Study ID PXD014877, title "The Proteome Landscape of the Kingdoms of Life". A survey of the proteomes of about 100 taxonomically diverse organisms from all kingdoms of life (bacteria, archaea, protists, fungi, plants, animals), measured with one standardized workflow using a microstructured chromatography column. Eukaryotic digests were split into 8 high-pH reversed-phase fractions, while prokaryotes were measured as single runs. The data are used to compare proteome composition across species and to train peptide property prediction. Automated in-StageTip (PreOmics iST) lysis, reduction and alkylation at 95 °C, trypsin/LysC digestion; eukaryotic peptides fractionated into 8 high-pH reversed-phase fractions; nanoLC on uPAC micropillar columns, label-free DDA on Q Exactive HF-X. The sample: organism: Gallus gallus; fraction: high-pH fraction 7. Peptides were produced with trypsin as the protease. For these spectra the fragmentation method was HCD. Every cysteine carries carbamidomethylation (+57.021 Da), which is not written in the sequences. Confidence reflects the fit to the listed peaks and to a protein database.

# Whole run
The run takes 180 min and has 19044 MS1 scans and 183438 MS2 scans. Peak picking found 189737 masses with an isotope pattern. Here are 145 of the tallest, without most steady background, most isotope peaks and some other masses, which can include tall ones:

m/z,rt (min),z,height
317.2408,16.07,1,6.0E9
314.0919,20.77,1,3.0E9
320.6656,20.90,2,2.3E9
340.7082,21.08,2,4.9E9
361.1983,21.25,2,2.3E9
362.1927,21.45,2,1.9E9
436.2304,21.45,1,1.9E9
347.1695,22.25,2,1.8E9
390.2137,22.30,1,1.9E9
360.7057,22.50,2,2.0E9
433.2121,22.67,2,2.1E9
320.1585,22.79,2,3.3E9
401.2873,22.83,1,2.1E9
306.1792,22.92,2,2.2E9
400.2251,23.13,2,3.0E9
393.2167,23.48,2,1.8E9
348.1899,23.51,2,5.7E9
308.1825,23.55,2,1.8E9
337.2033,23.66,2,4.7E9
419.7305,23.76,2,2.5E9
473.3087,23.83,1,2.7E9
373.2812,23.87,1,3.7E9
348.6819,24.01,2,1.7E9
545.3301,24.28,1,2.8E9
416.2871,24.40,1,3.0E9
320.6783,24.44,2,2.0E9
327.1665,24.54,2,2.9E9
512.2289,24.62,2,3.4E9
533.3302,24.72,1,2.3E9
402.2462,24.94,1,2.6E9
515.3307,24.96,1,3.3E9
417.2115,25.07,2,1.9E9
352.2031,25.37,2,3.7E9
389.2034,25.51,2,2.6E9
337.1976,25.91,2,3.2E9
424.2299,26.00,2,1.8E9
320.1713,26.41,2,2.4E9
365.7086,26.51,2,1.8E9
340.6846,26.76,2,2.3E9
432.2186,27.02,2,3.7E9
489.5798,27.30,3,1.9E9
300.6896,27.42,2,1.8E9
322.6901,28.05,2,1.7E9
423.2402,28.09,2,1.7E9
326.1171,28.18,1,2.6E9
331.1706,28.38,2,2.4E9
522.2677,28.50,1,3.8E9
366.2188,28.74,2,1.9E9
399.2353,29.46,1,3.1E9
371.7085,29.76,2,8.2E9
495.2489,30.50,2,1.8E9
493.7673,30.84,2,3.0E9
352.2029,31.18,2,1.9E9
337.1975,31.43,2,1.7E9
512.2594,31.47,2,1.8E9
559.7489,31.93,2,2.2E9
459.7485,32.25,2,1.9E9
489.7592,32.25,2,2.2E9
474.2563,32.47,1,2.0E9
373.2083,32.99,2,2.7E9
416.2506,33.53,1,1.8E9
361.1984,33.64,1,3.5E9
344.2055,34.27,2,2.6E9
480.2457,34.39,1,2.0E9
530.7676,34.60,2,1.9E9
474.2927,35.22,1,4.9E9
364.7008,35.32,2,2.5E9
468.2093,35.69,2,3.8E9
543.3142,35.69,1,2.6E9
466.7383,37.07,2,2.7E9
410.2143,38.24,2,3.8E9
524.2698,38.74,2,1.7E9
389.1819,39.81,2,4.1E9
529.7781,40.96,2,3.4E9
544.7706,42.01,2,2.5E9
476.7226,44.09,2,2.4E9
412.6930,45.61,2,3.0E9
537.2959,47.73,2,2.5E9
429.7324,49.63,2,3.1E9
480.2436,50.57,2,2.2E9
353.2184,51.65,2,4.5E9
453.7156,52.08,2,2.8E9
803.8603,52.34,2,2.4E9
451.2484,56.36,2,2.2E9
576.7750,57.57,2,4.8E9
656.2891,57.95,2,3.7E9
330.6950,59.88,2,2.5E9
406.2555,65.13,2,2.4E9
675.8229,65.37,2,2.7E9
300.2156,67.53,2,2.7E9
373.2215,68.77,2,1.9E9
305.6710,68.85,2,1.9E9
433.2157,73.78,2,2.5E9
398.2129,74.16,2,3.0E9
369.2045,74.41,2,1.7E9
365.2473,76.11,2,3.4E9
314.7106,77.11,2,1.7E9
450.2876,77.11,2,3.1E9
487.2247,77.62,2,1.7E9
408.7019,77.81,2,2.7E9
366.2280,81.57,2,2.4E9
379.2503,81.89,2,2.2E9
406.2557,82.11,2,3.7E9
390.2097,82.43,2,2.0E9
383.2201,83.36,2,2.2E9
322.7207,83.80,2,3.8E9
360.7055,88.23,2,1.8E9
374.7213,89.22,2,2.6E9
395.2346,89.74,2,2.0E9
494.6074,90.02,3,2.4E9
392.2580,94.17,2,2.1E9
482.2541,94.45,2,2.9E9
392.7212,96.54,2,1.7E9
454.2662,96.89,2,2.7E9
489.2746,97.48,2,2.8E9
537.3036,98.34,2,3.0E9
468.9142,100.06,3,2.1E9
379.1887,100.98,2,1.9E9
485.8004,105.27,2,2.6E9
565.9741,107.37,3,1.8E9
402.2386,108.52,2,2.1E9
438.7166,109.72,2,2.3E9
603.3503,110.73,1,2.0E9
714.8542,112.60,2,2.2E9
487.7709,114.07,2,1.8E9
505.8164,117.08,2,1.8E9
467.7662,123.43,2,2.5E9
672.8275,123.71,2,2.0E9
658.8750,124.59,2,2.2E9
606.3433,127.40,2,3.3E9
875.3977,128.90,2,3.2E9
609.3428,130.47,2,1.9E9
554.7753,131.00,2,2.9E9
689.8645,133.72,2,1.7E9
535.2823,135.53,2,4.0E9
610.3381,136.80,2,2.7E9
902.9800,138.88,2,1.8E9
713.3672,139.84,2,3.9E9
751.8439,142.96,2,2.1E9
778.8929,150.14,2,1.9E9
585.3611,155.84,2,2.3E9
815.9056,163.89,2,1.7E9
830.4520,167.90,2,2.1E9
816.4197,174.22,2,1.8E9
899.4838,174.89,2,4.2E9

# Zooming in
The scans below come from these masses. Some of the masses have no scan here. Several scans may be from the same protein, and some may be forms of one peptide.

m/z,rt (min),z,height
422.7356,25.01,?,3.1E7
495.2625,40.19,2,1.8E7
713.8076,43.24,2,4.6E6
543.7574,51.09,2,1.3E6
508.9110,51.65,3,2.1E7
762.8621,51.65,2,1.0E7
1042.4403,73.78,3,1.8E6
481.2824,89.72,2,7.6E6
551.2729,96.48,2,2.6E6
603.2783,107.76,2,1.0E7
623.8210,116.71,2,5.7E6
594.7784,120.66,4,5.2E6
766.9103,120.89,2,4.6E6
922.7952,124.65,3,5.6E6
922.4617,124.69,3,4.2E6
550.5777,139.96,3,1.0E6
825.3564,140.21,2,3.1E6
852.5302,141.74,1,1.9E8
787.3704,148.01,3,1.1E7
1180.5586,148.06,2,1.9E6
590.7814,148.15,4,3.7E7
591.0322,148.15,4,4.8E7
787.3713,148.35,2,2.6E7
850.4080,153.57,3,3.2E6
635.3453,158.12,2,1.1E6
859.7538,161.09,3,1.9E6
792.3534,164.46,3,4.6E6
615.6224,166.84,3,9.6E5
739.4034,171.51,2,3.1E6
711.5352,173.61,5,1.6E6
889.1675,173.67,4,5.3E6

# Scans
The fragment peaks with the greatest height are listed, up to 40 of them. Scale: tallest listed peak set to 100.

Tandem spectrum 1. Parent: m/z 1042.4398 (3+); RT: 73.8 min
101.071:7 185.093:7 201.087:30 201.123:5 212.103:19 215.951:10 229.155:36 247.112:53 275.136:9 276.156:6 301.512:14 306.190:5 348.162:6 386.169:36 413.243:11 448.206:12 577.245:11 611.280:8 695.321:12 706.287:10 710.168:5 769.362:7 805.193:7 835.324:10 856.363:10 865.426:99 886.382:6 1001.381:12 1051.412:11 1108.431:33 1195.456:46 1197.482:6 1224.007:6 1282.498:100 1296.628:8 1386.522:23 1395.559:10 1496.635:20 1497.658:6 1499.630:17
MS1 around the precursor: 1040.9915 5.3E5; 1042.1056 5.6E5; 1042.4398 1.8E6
Rank 1: AEGQPQGTANDSDDIQTISSGSEEEEGDEK isolated at M+2
Confidence in the match: 99%
From: Histone-lysine N-methyltransferase SETDB1 (SETDB1, A0A8V1AH56)
Peak labels: [(101.071, "immonium Q"), (201.087, "b2"), (201.123, "IS internal"), (276.156, "y2"), (386.169, "b4"), (448.206, "y4"), (577.245, "y5"), (611.280, "b6"), (706.287, "y6"), (769.362, "b8"), (835.324, "y7"), (1051.412, "y9"), (1108.431, "y10"), (1195.456, "y11"), (1282.498, "y12"), (1386.522, "b14"), (1395.559, "y13"), (1496.635, "y14"), (1499.630, "b15")]

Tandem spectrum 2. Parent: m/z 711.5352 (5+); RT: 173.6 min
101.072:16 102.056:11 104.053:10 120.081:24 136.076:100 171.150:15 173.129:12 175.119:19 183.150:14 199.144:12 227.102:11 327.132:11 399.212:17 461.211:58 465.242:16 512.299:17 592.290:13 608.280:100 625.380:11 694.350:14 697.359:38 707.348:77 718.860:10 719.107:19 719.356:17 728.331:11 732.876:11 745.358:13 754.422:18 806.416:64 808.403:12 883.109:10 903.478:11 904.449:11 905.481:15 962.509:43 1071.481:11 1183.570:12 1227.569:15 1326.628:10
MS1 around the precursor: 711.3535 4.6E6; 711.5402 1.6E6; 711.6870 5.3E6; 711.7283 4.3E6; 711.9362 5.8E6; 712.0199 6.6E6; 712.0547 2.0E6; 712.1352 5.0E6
Rank 1: SGYQDMPEYENFHHLLQAPIDDAQEILHSR
Confidence in the match: 90%
From: Protein transport protein SEC23 (SEC23A, A0A1D5P0E2)
Peak labels: [(101.072, "immonium Q"), (102.056, "immonium E"), (104.053, "immonium M"), (120.081, "immonium F"), (136.076, "immonium Y"), (175.119, "y1"), (399.212, "y3"), (465.242, "y12 3+"), (512.299, "y4"), (592.290, "y10 2+"), (625.380, "y5"), (697.359, "y12 2+"), (732.876, "y13 2+"), (754.422, "y6"), (1183.570, "y10")]
Another precursor seems to contribute: GMSLNLEPDNVGVVVFGNDR, charge 3, m/z 711.35; its peaks: y4 461.211, y5 608.280, y6 707.348, b7 745.358, y7 806.416, y8 905.481, y9 962.509, b10 1071.481, b12 1227.569

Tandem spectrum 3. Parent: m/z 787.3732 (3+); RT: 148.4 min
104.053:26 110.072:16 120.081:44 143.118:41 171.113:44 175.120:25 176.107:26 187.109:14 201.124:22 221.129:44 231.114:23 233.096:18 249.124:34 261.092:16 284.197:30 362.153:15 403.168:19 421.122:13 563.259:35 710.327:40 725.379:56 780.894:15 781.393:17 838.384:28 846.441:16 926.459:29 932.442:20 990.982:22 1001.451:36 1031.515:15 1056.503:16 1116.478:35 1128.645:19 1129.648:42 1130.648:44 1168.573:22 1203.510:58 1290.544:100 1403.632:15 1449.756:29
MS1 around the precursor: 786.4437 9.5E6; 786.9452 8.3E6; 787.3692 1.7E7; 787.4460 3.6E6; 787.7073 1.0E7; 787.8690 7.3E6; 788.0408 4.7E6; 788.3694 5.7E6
Rank 1: FTMECLEPAIHVYELHENK
Confidence in the match: 90%
From: ER membrane protein complex subunit 8 (EMC8, F1N8E6)
Peak labels: [(104.053, "immonium M"), (110.072, "immonium H"), (120.081, "immonium F"), (221.129, "a2"), (231.114, "b2-H2O"), (249.124, "b2"), (362.153, "b3-H2O"), (403.168, "ECL internal"), (421.122, "MEC internal"), (725.379, "y12 2+"), (780.894, "y13-H2O 2+"), (781.393, "y13-NH3 2+"), (846.441, "y14 2+"), (926.459, "y15 2+"), (932.442, "y7"), (990.982, "y16 2+"), (1031.515, "y8"), (1056.503, "y17 2+"), (1168.573, "y9"), (1449.756, "y12")]
Another precursor seems to contribute: GLLSSDYQFSWDR, charge 2, m/z 787.37; its peaks: b2 171.113, y1 175.120, b3 284.197, y4 563.259, y5 710.327, y6 838.384, y7 1001.451, y8 1116.478, y9 1203.510, y10 1290.544, y11 1403.632

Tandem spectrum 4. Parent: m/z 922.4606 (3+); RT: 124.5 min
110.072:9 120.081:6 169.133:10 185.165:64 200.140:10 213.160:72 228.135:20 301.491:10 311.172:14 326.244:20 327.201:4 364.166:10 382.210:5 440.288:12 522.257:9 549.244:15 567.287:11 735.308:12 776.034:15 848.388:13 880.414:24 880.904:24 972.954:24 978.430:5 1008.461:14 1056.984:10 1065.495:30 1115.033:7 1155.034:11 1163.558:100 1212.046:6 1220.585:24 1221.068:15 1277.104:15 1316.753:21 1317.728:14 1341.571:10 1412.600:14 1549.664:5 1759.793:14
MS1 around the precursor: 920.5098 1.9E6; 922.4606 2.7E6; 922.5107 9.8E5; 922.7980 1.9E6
Rank 1: VILNPVNAGQPLHASNYELADNAGCK
Confidence in the match: 99%
From: Inositol 1,4,5-trisphosphate receptor (ITPR3, A0A8V1ACE6)
Peak labels: [(110.072, "immonium H"), (185.165, "a2"), (200.140, "LN-CO internal"), (213.160, "b2"), (228.135, "LN internal"), (311.172, "NPV internal"), (326.244, "b3"), (364.166, "y3"), (382.210, "PVNA internal"), (440.288, "b4"), (549.244, "y5"), (567.287, "PVNAGQ internal"), (735.308, "y7"), (848.388, "y8"), (880.414, "y16 2+"), (972.954, "y18 2+"), (1008.461, "y19 2+"), (1056.984, "y20-NH3 2+"), (1065.495, "y20 2+"), (1115.033, "y21 2+"), (1155.034, "y22-NH3 2+"), (1163.558, "y22 2+"), (1212.046, "y23-NH3 2+"), (1220.585, "y23 2+"), (1277.104, "y24 2+"), (1341.571, "y12"), (1412.600, "y13"), (1549.664, "y14"), (1759.793, "y16")]

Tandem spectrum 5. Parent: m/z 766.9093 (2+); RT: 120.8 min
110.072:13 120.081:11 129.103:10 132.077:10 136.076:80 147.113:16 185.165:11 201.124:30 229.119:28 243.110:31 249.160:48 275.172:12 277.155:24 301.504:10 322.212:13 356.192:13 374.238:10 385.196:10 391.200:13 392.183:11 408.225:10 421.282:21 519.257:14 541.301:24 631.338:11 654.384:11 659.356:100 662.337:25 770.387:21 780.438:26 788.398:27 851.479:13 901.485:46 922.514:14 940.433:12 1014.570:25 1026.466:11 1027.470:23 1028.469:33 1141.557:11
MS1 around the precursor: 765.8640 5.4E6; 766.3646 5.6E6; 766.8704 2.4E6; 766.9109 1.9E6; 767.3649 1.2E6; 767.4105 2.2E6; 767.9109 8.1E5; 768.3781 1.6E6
Rank 1: LYNQLLEPGMVQK
Confidence in the match: 99%
From: Xyloside xylosyltransferase 1 (XXYLT1, A0A3Q2TS11)
Peak labels: [(129.103, "y1-H2O"), (136.076, "immonium Y"), (147.113, "y1"), (243.110, "NQ internal"), (249.160, "a2"), (275.172, "y2"), (277.155, "b2"), (356.192, "NQL internal"), (374.238, "y3"), (391.200, "b3"), (519.257, "b4"), (659.356, "y6"), (770.387, "y7-H2O"), (788.398, "y7"), (901.485, "y8"), (1014.570, "y9")]

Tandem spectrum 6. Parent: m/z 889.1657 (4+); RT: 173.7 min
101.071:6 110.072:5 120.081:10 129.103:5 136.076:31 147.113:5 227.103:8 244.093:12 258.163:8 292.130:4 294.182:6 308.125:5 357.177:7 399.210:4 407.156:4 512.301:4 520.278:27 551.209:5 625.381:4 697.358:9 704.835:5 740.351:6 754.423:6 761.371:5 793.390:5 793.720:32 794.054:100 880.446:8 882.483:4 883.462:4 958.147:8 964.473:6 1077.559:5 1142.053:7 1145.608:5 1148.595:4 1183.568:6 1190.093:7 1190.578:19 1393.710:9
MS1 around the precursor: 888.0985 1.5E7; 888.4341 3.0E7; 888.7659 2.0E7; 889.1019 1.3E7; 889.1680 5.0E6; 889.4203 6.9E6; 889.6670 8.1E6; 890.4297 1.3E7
The same neutral mass as scan 2, in a different charge state and at about the same time. Recurring here: scan 2's y3, y4, y5, y6, y10 and y12 2+.
Rank 1: SGYQDMPEYENFHHLLQAPIDDAQEILHSR
Confidence in the match: 90%
From: Protein transport protein SEC23 (SEC23A, A0A1D5P0E2)
Peak labels: [(101.071, "immonium Q"), (110.072, "immonium H"), (120.081, "immonium F"), (136.076, "immonium Y"), (308.125, "b3"), (399.210, "y3"), (407.156, "YQD internal"), (512.301, "y4"), (551.209, "b5"), (625.381, "y5"), (697.358, "y12 2+"), (754.423, "y6"), (882.483, "y7"), (958.147, "y24 3+"), (1183.568, "y10"), (1393.710, "y12")]

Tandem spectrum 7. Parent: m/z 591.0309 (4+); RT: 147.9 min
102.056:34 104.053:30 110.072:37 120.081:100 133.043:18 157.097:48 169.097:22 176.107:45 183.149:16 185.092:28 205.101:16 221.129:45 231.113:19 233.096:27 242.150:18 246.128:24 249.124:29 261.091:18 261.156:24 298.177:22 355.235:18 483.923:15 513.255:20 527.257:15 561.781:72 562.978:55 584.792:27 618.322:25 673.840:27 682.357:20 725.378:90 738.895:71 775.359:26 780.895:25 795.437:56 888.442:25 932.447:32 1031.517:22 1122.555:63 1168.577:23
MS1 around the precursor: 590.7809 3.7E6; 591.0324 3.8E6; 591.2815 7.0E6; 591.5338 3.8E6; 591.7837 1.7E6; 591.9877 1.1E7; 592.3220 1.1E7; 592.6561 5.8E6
Rank 1: FTMECLEPAIHVYELHENK isolated at M+1
Confidence in the match: 90%
From: ER membrane protein complex subunit 8 (EMC8, F1N8E6)
Peak labels: [(102.056, "immonium E"), (104.053, "immonium M"), (110.072, "immonium H"), (120.081, "immonium F"), (133.043, "immonium C(cam)"), (221.129, "a2"), (231.113, "b2-H2O"), (249.124, "b2"), (261.156, "y2"), (483.923, "y12 3+"), (527.257, "y4"), (584.792, "y9 2+"), (725.378, "y12 2+"), (780.895, "y13-H2O 2+"), (932.447, "y7"), (1031.517, "y8"), (1168.577, "y9")]

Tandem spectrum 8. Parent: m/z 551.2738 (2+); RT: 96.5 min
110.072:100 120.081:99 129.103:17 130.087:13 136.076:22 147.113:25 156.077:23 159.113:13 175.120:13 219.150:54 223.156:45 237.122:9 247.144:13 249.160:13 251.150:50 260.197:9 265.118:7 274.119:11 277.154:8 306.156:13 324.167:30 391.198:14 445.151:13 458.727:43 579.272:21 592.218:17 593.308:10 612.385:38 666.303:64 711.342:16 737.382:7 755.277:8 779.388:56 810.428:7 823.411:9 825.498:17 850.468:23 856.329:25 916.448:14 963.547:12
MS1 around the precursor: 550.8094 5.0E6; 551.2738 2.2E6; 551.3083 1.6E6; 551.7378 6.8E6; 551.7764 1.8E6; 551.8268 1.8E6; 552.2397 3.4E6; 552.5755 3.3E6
Rank 1: GSFVCIYAGK
Confidence in the match: 90%
From: Histone-lysine N-methyltransferase SETDB1 (SETDB1, A0A8V1AH56) (or a close relative)
Peak labels: [(120.081, "immonium F"), (129.103, "y1-H2O"), (130.087, "y1-NH3"), (136.076, "immonium Y"), (147.113, "y1"), (274.119, "b3-H2O"), (391.198, "b4"), (711.342, "y6"), (810.428, "y7")]
Another precursor seems to contribute: SVHLSPCFR, charge 2, m/z 551.78; its peaks: y1 175.120, b3 324.167, y4 579.272, y5 666.303, y6 779.388, y7 916.448

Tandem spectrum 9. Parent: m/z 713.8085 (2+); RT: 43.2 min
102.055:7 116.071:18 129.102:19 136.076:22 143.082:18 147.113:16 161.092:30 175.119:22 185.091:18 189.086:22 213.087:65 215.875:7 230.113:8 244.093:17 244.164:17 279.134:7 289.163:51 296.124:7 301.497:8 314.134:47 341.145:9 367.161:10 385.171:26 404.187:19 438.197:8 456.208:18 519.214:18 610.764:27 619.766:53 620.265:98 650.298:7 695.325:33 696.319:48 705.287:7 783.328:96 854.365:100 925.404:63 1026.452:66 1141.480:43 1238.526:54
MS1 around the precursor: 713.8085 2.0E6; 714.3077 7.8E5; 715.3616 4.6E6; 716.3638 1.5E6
Rank 1: STPDTAAYTDDNR
Confidence in the match: 99%
From: Angiogenic factor with G patch and FHA domains 1 (AGGF1, F1NWU4)
Peak labels: [(136.076, "immonium Y"), (143.082, "AA internal"), (161.092, "a2"), (175.119, "y1"), (185.091, "PD-CO internal"), (189.086, "b2"), (213.087, "PD internal"), (289.163, "y2"), (296.124, "TPD-H2O internal"), (314.134, "TPD internal"), (385.171, "PDTA internal"), (404.187, "y3"), (456.208, "PDTAA internal"), (519.214, "y4"), (610.764, "y11-H2O 2+"), (619.766, "y11 2+"), (620.265, "y5"), (705.287, "prec-NH3 2+"), (783.328, "y6"), (854.365, "y7"), (925.404, "y8"), (1026.452, "y9"), (1141.480, "y10"), (1238.526, "y11")]

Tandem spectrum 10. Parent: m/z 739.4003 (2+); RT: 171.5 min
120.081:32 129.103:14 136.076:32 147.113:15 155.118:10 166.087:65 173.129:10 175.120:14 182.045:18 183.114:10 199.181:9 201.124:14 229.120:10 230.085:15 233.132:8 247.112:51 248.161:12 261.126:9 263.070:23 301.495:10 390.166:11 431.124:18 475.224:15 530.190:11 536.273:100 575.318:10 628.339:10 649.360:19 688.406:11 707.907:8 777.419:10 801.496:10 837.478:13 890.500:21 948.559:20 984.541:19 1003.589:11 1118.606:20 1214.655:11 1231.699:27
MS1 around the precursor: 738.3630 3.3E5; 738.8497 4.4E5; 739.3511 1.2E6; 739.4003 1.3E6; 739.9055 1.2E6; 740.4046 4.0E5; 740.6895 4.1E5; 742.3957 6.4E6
Rank 1: VM(ox)LDLLQIPYEK
Confidence in the match: 99%
From: Inositol 1,4,5-trisphosphate receptor (ITPR3, A0A8V1ACE6)
Peak labels: [(129.103, "y1-H2O"), (136.076, "immonium Y"), (147.113, "y1"), (183.114, "b2-CH4SO"), (201.124, "LD-CO internal"), (229.120, "LD internal"), (233.132, "M(ox)L-CO internal"), (247.112, "b2"), (261.126, "M(ox)L internal"), (390.166, "PYE internal"), (475.224, "b4"), (536.273, "y4"), (649.360, "y5"), (777.419, "y6"), (890.500, "y7"), (1003.589, "y8"), (1118.606, "y9"), (1231.699, "y10")]

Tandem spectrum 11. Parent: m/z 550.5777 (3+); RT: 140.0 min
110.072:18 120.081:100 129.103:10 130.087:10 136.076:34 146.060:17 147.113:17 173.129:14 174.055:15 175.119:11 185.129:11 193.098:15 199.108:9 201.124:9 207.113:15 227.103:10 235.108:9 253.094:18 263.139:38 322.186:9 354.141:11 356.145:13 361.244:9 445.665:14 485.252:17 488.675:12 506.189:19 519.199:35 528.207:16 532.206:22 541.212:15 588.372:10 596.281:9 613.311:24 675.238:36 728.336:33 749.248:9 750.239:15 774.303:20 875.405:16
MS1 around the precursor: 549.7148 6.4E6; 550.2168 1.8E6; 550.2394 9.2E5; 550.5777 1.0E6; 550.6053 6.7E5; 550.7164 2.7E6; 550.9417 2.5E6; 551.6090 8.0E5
Rank 1: DHGYSDVFDQYFR isolated at M+1
Confidence in the match: 90%
From: Xyloside xylosyltransferase 1 (XXYLT1, A0A3Q2TS11)
Peak labels: [(110.072, "immonium H"), (120.081, "immonium F"), (136.076, "immonium Y"), (175.119, "y1"), (253.094, "b2"), (322.186, "y2"), (485.252, "y3"), (596.281, "y4-NH3"), (613.311, "y4"), (675.238, "b6"), (728.336, "y5"), (774.303, "b7"), (875.405, "y6")]

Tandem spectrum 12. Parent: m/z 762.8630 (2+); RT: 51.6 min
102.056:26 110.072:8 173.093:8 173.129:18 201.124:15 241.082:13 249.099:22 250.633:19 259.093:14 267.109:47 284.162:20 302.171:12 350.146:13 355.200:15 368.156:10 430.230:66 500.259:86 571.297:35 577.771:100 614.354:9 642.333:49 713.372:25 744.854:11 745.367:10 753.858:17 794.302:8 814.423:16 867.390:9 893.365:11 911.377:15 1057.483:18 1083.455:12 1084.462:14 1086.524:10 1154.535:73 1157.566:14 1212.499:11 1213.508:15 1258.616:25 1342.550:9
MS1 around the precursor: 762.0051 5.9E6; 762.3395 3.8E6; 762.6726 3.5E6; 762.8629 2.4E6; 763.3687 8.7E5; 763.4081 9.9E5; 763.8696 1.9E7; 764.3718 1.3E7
Rank 1: EHTADEEVIAPGEK
Confidence in the match: 90%
From: Inositol 1,4,5-trisphosphate receptor (ITPR3, A0A8V1ACE6)
Peak labels: [(102.056, "a1"), (110.072, "immonium H"), (249.099, "b2-H2O"), (267.109, "b2"), (350.146, "b3-H2O"), (368.156, "b3"), (430.230, "y4"), (614.354, "y6"), (753.858, "prec-H2O 2+"), (794.302, "b7-H2O"), (893.365, "b8-H2O"), (911.377, "b8"), (1086.524, "y10"), (1157.566, "y11"), (1258.616, "y12")]

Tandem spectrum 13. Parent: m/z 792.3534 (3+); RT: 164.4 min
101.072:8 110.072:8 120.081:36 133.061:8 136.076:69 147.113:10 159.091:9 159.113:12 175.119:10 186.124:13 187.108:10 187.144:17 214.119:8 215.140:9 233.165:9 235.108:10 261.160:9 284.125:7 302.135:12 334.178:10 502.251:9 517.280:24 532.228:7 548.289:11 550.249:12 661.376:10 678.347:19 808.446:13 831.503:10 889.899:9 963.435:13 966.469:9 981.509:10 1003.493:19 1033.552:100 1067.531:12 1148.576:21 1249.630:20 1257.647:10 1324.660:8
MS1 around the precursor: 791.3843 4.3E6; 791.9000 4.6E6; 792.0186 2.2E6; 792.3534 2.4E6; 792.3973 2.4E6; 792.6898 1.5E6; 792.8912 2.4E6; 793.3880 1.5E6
Rank 1: VSDFFDQSSFLHNEMEWQK isolated at M+1
Confidence in the match: 85%
Runners-up: other [15%]
From: Inositol 1,4,5-trisphosphate receptor (ITPR3, A0A8V1ACE6)
Peak labels: [(101.072, "immonium Q"), (110.072, "immonium H"), (120.081, "immonium F"), (147.113, "y1"), (159.091, "immonium W"), (159.113, "a2"), (187.108, "b2"), (284.125, "b3-H2O"), (302.135, "b3"), (889.899, "y14 2+"), (963.435, "y15 2+")]

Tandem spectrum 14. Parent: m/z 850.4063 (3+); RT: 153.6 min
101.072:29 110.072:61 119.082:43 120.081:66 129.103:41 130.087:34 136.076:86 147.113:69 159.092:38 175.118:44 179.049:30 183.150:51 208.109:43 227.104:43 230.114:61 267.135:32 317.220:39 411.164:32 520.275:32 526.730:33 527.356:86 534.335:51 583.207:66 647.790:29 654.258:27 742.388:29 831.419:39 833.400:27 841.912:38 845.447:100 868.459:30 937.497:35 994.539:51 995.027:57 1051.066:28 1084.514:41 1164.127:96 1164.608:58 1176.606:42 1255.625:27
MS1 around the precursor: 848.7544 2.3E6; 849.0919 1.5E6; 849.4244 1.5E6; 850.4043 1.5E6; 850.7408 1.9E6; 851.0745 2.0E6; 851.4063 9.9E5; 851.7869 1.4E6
Rank 1: PM(ox)DEALQHNLESATQTSLFCLK
Confidence in the match: 60%
Runners-up: other [40%]
From: Zinc finger protein 777 (A0A8V1ADL2), if the peptide is right
Peak labels: [(101.072, "immonium Q"), (110.072, "immonium H"), (120.081, "immonium F"), (129.103, "y1-H2O"), (130.087, "y1-NH3"), (147.113, "y1"), (526.730, "b9 2+"), (647.790, "b11 2+"), (868.459, "y7"), (1255.625, "y11")]

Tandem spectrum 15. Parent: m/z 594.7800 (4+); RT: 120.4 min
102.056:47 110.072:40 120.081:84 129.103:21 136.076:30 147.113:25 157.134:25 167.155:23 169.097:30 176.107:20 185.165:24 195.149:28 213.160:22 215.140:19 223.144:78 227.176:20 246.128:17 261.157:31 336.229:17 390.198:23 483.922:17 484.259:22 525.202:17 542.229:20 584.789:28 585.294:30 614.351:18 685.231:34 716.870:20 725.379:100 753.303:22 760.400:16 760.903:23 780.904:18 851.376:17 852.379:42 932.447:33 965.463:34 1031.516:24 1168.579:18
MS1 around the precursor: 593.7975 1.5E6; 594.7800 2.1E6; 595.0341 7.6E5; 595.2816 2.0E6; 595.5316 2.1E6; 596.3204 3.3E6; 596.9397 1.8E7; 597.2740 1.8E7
Relative to scan 3, this peptide measures about 15.99 Da heavier. Shared peaks include that scan's y7, y8, y9 and y12 2+.
Rank 1: FTM(ox)ECLEPAIHVYELHENK
Confidence in the match: 99%
From: ER membrane protein complex subunit 8 (EMC8, F1N8E6)
Peak labels: [(102.056, "immonium E"), (110.072, "immonium H"), (120.081, "immonium F"), (129.103, "y1-H2O"), (136.076, "immonium Y"), (147.113, "y1"), (169.097, "PA internal"), (261.157, "y2"), (390.198, "y3"), (483.922, "y12 3+"), (484.259, "y12 3+ 13C"), (525.202, "b4"), (584.789, "y9 2+"), (585.294, "y9 2+ 13C"), (685.231, "b5"), (716.870, "y12-NH3 2+"), (725.379, "y12 2+"), (932.447, "y7"), (1031.516, "y8"), (1168.579, "y9")]

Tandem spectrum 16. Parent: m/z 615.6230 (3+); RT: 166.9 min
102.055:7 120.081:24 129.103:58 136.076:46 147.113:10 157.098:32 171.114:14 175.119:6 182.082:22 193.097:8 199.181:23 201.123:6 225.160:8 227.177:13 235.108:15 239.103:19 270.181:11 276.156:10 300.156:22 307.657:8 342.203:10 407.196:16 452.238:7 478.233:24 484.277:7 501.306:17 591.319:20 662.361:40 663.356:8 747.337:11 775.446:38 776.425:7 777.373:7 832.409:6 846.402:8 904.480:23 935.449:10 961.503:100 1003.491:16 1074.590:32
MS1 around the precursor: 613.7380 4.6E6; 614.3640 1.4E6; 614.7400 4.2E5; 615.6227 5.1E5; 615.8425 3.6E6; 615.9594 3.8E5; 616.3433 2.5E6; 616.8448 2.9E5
Rank 1: DFIEEYISAYPNRPM
Confidence in the match: 60%
Runners-up: other [40%]
From: Histone-lysine N-methyltransferase SETDB1 (SETDB1, A0A8V1AH56), if the peptide is right
Peak labels: [(102.055, "immonium E"), (120.081, "immonium F"), (136.076, "immonium Y"), (235.108, "a2"), (307.657, "y5 2+"), (777.373, "y6"), (935.449, "y8")]

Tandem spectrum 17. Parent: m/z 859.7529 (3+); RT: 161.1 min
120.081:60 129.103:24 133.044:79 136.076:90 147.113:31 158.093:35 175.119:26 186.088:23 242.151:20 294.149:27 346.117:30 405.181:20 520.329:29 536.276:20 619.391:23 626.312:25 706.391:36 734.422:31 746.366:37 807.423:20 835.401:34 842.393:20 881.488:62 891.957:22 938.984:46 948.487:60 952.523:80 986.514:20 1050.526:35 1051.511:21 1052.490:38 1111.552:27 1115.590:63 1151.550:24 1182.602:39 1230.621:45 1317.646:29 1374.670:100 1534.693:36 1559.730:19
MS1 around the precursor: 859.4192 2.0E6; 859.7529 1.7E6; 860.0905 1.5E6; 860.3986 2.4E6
Rank 1: AAANGHVVDIYACALDQTGLLEM(ox)K isolated at M+1
Confidence in the match: 90%
From: Protein transport protein SEC23 (SEC23A, A0A1D5P0E2)
Peak labels: [(129.103, "y1-H2O"), (133.044, "immonium C(cam)"), (136.076, "immonium Y"), (147.113, "y1"), (294.149, "y2"), (405.181, "y3-H2O"), (536.276, "y4"), (706.391, "y6"), (807.423, "y7"), (835.401, "b9"), (948.487, "b10"), (986.514, "y9-CH4SO"), (1050.526, "y9"), (1111.552, "b11"), (1182.602, "b12")]

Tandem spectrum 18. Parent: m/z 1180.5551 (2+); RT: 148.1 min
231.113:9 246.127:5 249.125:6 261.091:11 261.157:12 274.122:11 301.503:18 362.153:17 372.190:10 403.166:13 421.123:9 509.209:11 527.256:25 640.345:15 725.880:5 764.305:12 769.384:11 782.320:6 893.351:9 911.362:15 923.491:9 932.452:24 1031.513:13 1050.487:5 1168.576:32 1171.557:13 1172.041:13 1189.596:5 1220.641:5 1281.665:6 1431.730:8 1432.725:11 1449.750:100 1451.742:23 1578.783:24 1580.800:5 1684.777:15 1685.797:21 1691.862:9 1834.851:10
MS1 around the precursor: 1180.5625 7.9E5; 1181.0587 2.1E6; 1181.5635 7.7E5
Same neutral mass as scan 3, in a different charge state and at about the same time. The peaks in common include that scan's b2, y7, y8, y9 and y12.
Rank 1: FTMECLEPAIHVYELHENK
Confidence in the match: 99%
From: ER membrane protein complex subunit 8 (EMC8, F1N8E6)
Peak labels: [(231.113, "b2-H2O"), (246.127, "CL-CO internal"), (249.125, "b2"), (261.091, "ME internal"), (261.157, "y2"), (274.122, "CL internal"), (362.153, "b3-H2O"), (372.190, "y3-H2O"), (403.166, "ECL internal"), (421.123, "MEC internal"), (509.209, "b4"), (527.256, "y4"), (640.345, "y5"), (764.305, "b6-H2O"), (769.384, "y6"), (782.320, "b6"), (893.351, "b7-H2O"), (911.362, "b7"), (932.452, "y7"), (1031.513, "y8"), (1050.487, "b17 2+"), (1168.576, "y9"), (1171.557, "prec-H2O 2+"), (1172.041, "prec-NH3 2+"), (1281.665, "y10"), (1431.730, "y12-H2O"), (1432.725, "y12-NH3"), (1449.750, "y12"), (1578.783, "y13"), (1691.862, "y14"), (1834.851, "y15-NH3")]

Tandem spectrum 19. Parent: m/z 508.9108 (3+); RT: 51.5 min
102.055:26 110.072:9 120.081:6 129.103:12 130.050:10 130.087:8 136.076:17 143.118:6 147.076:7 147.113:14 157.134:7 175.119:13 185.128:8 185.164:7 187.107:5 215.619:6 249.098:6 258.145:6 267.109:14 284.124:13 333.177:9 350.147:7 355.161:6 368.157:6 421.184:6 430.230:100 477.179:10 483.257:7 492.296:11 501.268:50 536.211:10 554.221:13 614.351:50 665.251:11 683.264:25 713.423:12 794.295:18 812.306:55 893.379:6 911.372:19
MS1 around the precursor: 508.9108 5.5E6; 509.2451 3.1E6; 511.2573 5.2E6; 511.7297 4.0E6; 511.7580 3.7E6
The same neutral mass as scan 12, at another charge and at about the same time. The peaks in common include that scan's b2, b3, b8, y4 and y6.
Rank 1: EHTADEEVIAPGEK
Confidence in the match: 99%
From: Inositol 1,4,5-trisphosphate receptor (ITPR3, A0A8V1ACE6)
Peak labels: [(102.055, "a1"), (110.072, "immonium H"), (129.103, "y1-H2O"), (130.087, "y1-NH3"), (147.113, "y1"), (157.134, "IA-CO internal"), (185.128, "IA internal"), (215.619, "y4 2+"), (249.098, "b2-H2O"), (258.145, "y2-H2O"), (267.109, "b2"), (284.124, "PGE internal"), (333.177, "y3"), (350.147, "b3-H2O"), (355.161, "APGE internal"), (368.157, "b3"), (421.184, "b4-H2O"), (430.230, "y4"), (483.257, "y5-H2O"), (501.268, "y5"), (536.211, "b5-H2O"), (554.221, "b5"), (614.351, "y6"), (665.251, "b6-H2O"), (683.264, "b6"), (713.423, "y7"), (794.295, "b7-H2O"), (812.306, "b7"), (911.372, "b8")]

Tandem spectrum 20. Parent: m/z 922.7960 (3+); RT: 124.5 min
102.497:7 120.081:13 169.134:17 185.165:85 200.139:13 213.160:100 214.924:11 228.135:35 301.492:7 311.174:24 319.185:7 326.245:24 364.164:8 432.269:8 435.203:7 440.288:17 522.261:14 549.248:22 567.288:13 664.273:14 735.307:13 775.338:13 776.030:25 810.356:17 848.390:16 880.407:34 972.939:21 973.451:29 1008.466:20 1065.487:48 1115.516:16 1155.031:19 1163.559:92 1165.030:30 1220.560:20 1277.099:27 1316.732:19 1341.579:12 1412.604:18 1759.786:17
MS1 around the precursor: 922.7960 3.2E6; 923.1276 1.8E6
Rank 1: VILNPVNAGQPLHASNYELADNAGCK isolated at M+1
Confidence in the match: 99%
From: Inositol 1,4,5-trisphosphate receptor (ITPR3, A0A8V1ACE6)
Peak labels: [(185.165, "a2"), (200.139, "LN-CO internal"), (213.160, "b2"), (228.135, "LN internal"), (311.174, "NPV internal"), (326.245, "b3"), (364.164, "y3"), (435.203, "y4"), (440.288, "b4"), (549.248, "y5"), (567.288, "PVNAGQ internal"), (664.273, "y6"), (735.307, "y7"), (775.338, "y14 2+"), (848.390, "y8"), (880.407, "y16 2+"), (972.939, "y18 2+"), (1008.466, "y19 2+"), (1065.487, "y20 2+"), (1155.031, "y22-NH3 2+"), (1163.559, "y22 2+"), (1220.560, "y23 2+"), (1277.099, "y24 2+"), (1341.579, "y12"), (1412.604, "y13"), (1759.786, "y16")]

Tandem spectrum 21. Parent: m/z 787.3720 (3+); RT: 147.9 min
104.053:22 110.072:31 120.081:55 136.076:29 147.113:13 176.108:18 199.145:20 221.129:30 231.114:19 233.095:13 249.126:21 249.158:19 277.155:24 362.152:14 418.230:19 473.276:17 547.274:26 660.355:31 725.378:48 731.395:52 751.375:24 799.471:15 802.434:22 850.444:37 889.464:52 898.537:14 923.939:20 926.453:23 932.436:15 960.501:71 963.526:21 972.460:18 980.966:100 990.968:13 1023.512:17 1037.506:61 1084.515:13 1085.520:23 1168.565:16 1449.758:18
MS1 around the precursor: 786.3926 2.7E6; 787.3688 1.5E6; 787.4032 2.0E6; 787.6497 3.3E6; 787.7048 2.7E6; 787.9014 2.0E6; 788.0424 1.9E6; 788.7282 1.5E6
Same neutral mass as scan 18, at another charge and at about the same time. The peaks in common include scan 18's b2, y7, y9 and y12.
Rank 1: FTMECLEPAIHVYELHENK
Confidence in the match: 90%
From: ER membrane protein complex subunit 8 (EMC8, F1N8E6)
Peak labels: [(104.053, "immonium M"), (110.072, "immonium H"), (120.081, "immonium F"), (136.076, "immonium Y"), (147.113, "y1"), (221.129, "a2"), (231.114, "b2-H2O"), (249.126, "b2"), (362.152, "b3-H2O"), (725.378, "y12 2+"), (751.375, "y6-H2O"), (926.453, "y15 2+"), (932.436, "y7"), (990.968, "y16 2+"), (1168.565, "y9"), (1449.758, "y12")]

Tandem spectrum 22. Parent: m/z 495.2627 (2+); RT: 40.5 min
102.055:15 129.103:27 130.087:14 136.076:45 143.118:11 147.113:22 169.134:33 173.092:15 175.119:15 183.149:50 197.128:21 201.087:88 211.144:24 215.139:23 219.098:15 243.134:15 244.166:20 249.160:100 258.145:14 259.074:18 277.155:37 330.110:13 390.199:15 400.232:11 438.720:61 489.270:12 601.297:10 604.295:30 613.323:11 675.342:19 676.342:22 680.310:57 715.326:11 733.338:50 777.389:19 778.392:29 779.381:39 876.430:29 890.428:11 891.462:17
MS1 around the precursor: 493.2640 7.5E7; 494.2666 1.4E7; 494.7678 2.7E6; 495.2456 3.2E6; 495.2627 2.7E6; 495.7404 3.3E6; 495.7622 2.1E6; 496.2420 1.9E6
Rank 1: LPVSEETSK
Confidence in the match: 99%
From: Histone-lysine N-methyltransferase SETDB1 (SETDB1, A0A8V1AH56)
Peak labels: [(102.055, "immonium E"), (129.103, "y1-H2O"), (130.087, "y1-NH3"), (147.113, "y1"), (183.149, "a2"), (211.144, "b2"), (438.720, "y8 2+"), (680.310, "y6"), (779.381, "y7"), (876.430, "y8")]

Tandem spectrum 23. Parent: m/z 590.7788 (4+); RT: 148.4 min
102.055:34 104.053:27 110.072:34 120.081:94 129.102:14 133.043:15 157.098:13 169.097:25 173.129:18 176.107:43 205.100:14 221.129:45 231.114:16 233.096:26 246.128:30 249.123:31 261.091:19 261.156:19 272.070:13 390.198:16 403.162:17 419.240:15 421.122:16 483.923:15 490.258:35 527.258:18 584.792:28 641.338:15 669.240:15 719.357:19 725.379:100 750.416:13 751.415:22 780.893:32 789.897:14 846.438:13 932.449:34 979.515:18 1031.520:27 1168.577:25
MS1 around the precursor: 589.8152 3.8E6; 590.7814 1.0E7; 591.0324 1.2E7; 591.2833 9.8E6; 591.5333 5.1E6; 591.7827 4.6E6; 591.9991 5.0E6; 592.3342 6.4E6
Same neutral mass as scan 21, at another charge. The peaks in common include that scan's b2, y7, y9 and y12 2+.
Rank 1: FTMECLEPAIHVYELHENK
Confidence in the match: 99%
From: ER membrane protein complex subunit 8 (EMC8, F1N8E6)
Peak labels: [(102.055, "immonium E"), (104.053, "immonium M"), (110.072, "immonium H"), (120.081, "immonium F"), (129.102, "y1-H2O"), (133.043, "immonium C(cam)"), (169.097, "PA internal"), (205.100, "TM-CO internal"), (221.129, "a2"), (231.114, "b2-H2O"), (233.096, "TM internal"), (249.123, "b2"), (261.091, "ME internal"), (261.156, "y2"), (390.198, "y3"), (419.240, "PAIH internal"), (421.122, "MEC internal"), (483.923, "y12 3+"), (527.258, "y4"), (584.792, "y9 2+"), (641.338, "y10 2+"), (669.240, "b5"), (725.379, "y12 2+"), (780.893, "y13-H2O 2+"), (789.897, "y13 2+"), (846.438, "y14 2+"), (932.449, "y7"), (1031.520, "y8"), (1168.577, "y9")]

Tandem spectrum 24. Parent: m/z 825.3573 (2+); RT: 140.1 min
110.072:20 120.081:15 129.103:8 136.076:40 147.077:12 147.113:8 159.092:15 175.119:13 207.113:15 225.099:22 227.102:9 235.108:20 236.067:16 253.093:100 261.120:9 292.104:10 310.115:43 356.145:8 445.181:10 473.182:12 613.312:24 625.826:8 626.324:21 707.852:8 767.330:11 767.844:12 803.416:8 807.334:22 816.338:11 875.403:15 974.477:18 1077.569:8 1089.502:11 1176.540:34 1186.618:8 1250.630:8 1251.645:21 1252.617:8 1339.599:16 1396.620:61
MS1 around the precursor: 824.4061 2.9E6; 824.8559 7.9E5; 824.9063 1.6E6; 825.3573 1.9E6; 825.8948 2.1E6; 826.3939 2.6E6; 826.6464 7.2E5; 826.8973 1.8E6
Rank 1: DHGYSDVFDQYFR isolated at M+1
Confidence in the match: 99%
From: Xyloside xylosyltransferase 1 (XXYLT1, A0A3Q2TS11)
Peak labels: [(110.072, "immonium H"), (120.081, "immonium F"), (136.076, "immonium Y"), (175.119, "y1"), (225.099, "a2"), (253.093, "b2"), (292.104, "b3-H2O"), (310.115, "b3"), (445.181, "a4"), (473.182, "b4"), (613.312, "y4"), (767.330, "y12 2+"), (816.338, "prec-NH3 2+"), (875.403, "y6"), (974.477, "y7"), (1089.502, "y8"), (1176.540, "y9"), (1339.599, "y10"), (1396.620, "y11")]

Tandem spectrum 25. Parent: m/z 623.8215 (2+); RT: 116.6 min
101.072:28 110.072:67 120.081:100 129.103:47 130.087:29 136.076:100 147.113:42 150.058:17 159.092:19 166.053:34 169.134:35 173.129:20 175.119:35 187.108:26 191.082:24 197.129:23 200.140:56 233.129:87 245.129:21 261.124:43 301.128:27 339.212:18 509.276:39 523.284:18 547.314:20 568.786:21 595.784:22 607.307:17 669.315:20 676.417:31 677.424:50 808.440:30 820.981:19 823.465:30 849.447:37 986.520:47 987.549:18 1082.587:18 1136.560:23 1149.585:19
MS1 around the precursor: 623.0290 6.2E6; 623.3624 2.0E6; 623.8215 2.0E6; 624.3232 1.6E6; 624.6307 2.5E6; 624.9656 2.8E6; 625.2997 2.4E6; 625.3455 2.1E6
Rank 1: PYYYIADITK
Confidence in the match: 99%
From: Histone-lysine N-methyltransferase SETDB1 (SETDB1, A0A8V1AH56)
Peak labels: [(129.103, "y1-H2O"), (130.087, "y1-NH3"), (136.076, "immonium Y"), (147.113, "y1"), (233.129, "a2"), (261.124, "b2"), (547.314, "y5"), (823.465, "y7"), (986.520, "y8"), (1149.585, "y9")]

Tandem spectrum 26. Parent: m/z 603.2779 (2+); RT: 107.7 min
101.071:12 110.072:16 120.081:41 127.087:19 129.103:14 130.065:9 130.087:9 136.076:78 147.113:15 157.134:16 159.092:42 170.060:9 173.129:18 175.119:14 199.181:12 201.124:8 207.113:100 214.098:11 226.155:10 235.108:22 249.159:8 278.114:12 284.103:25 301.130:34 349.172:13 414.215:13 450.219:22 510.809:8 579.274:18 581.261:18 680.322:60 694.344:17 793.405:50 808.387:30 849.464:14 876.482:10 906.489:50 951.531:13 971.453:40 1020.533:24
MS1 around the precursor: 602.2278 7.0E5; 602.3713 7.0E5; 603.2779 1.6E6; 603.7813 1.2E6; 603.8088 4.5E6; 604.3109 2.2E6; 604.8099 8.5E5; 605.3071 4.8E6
Rank 1: SFYNLMTSDK
Confidence in the match: 99%
From: Inositol 1,4,5-trisphosphate receptor (ITPR3, A0A8V1ACE6)
Peak labels: [(120.081, "immonium F"), (129.103, "y1-H2O"), (130.087, "y1-NH3"), (136.076, "immonium Y"), (147.113, "y1"), (207.113, "a2"), (235.108, "b2"), (278.114, "YN internal"), (349.172, "y3"), (450.219, "y4"), (581.261, "y5"), (694.344, "y6"), (808.387, "y7"), (971.453, "y8")]

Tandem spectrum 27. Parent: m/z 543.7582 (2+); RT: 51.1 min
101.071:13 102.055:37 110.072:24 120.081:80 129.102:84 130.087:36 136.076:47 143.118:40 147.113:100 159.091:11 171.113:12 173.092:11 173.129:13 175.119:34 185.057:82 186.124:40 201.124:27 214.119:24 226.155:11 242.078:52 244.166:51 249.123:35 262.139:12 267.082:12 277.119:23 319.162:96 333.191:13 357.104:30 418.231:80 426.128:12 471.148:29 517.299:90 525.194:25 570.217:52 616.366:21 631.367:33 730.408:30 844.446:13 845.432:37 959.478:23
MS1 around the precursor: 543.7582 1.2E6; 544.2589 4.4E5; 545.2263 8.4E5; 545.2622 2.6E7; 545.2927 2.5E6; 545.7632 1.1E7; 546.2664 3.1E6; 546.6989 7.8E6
Rank 1: SN(-nh3)GDNVVVGDK
Confidence in the match: 75%
Runners-up: other [25%]
From: Inositol 1,4,5-trisphosphate receptor (ITPR3, A0A8V1ACE6), if the peptide is right
Peak labels: [(129.102, "y1-H2O"), (130.087, "y1-NH3"), (147.113, "y1"), (185.057, "b2"), (186.124, "NV-CO internal"), (214.119, "NV internal"), (242.078, "b3"), (262.139, "y2"), (319.162, "y3"), (357.104, "b4"), (418.231, "y4"), (471.148, "b5"), (517.299, "y5"), (570.217, "b6"), (616.366, "y6"), (730.408, "y7"), (845.432, "y8")]

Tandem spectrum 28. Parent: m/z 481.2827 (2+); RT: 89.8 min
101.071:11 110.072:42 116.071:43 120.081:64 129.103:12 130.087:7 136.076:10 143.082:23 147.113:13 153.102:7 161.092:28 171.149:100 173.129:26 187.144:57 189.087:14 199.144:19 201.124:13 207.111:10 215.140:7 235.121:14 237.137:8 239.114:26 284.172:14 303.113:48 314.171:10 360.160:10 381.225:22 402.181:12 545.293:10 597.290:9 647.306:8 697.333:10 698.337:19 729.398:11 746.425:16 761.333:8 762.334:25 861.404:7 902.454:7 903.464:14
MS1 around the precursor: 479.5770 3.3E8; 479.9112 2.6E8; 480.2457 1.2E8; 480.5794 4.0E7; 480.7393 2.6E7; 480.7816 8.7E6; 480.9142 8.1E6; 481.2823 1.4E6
Rank 1: not identified

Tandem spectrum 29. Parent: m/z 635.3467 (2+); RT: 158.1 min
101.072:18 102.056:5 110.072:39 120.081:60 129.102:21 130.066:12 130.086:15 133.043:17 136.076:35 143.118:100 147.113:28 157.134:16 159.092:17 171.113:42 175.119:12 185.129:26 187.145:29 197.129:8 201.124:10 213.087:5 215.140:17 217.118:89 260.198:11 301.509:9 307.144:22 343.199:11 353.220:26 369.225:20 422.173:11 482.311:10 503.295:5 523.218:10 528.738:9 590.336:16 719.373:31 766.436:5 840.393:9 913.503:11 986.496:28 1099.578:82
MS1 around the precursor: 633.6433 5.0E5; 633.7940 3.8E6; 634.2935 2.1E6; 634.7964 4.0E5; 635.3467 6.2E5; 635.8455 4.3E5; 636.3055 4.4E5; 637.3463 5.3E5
Rank 1: unidentified

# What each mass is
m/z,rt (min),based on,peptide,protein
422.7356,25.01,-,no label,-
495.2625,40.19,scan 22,LPVSEETSK,SETDB1
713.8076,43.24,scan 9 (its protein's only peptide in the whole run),STPDTAAYTDDNR,AGGF1 (rests on one peptide)
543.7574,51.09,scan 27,SN(-nh3)GDNVVVGDK (uncertain),"ITPR3, if the peptide is right"
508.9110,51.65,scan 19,EHTADEEVIAPGEK,ITPR3
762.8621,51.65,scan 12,EHTADEEVIAPGEK,ITPR3
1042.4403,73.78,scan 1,AEGQPQGTANDSDDIQTISSGSEEEEGDEK isolated at M+2,SETDB1
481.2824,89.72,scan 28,no label,-
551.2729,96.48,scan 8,GSFVCIYAGK,SETDB1 (or a close relative)
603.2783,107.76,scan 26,SFYNLMTSDK,ITPR3
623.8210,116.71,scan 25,PYYYIADITK,SETDB1
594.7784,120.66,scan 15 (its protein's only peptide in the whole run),FTM(ox)ECLEPAIHVYELHENK,EMC8 (rests on one peptide)
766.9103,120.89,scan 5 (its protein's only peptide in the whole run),LYNQLLEPGMVQK,XXYLT1 (rests on one peptide)
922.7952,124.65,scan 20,VILNPVNAGQPLHASNYELADNAGCK isolated at M+1,ITPR3
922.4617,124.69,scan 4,VILNPVNAGQPLHASNYELADNAGCK,ITPR3
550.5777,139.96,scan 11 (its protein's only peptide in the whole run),DHGYSDVFDQYFR isolated at M+1,XXYLT1 (rests on one peptide)
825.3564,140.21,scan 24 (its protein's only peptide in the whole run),DHGYSDVFDQYFR isolated at M+1,XXYLT1 (rests on one peptide)
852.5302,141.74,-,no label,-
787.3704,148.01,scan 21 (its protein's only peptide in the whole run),FTMECLEPAIHVYELHENK,EMC8 (rests on one peptide)
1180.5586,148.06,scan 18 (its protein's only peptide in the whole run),FTMECLEPAIHVYELHENK,EMC8 (rests on one peptide)
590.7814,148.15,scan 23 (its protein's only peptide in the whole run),FTMECLEPAIHVYELHENK,EMC8 (rests on one peptide)
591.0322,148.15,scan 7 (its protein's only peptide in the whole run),FTMECLEPAIHVYELHENK isolated at M+1,EMC8 (rests on one peptide)
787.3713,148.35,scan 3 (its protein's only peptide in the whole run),FTMECLEPAIHVYELHENK,EMC8 (rests on one peptide)
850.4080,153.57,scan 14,PM(ox)DEALQHNLESATQTSLFCLK (uncertain),"Zinc finger protein 777 (A0A8V1ADL2), if the peptide is right"
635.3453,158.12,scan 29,no label,-
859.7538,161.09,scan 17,AAANGHVVDIYACALDQTGLLEM(ox)K isolated at M+1,SEC23A
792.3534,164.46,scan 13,VSDFFDQSSFLHNEMEWQK isolated at M+1,ITPR3
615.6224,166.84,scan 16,DFIEEYISAYPNRPM (uncertain),"SETDB1, if the peptide is right"
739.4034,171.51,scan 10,VM(ox)LDLLQIPYEK,ITPR3
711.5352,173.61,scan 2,SGYQDMPEYENFHHLLQAPIDDAQEILHSR,SEC23A
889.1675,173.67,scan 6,SGYQDMPEYENFHHLLQAPIDDAQEILHSR,SEC23A

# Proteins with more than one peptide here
- Scans 1, 8, 22 and 25: 4 peptides of Histone-lysine N-methyltransferase SETDB1 (SETDB1, A0A8V1AH56). These scans cover residues 784-793, 935-944, 1075-1083 and 1211-1240 of its 1385 residues. 1 of the peptides could also come from a close relative. Scan 16 may belong here too.
- Scans 2, 6 and 17: 2 peptides of Protein transport protein SEC23 (SEC23A, A0A1D5P0E2). These scans cover residues 338-361 and 670-699 of its 765 residues.
- Scans 4, 10, 12, 13, 19, 20 and 26: 5 peptides of Inositol 1,4,5-trisphosphate receptor (ITPR3, A0A8V1ACE6). These scans cover residues 183-208, 1150-1163, 1204-1215, 1768-1777 and 2165-2183 of its 2664 residues. Scan 27 may belong here too.
- Scans 5, 11 and 24: 2 peptides of Xyloside xylosyltransferase 1 (XXYLT1, A0A3Q2TS11). These scans cover residues 275-287 and 332-344 of its 363 residues.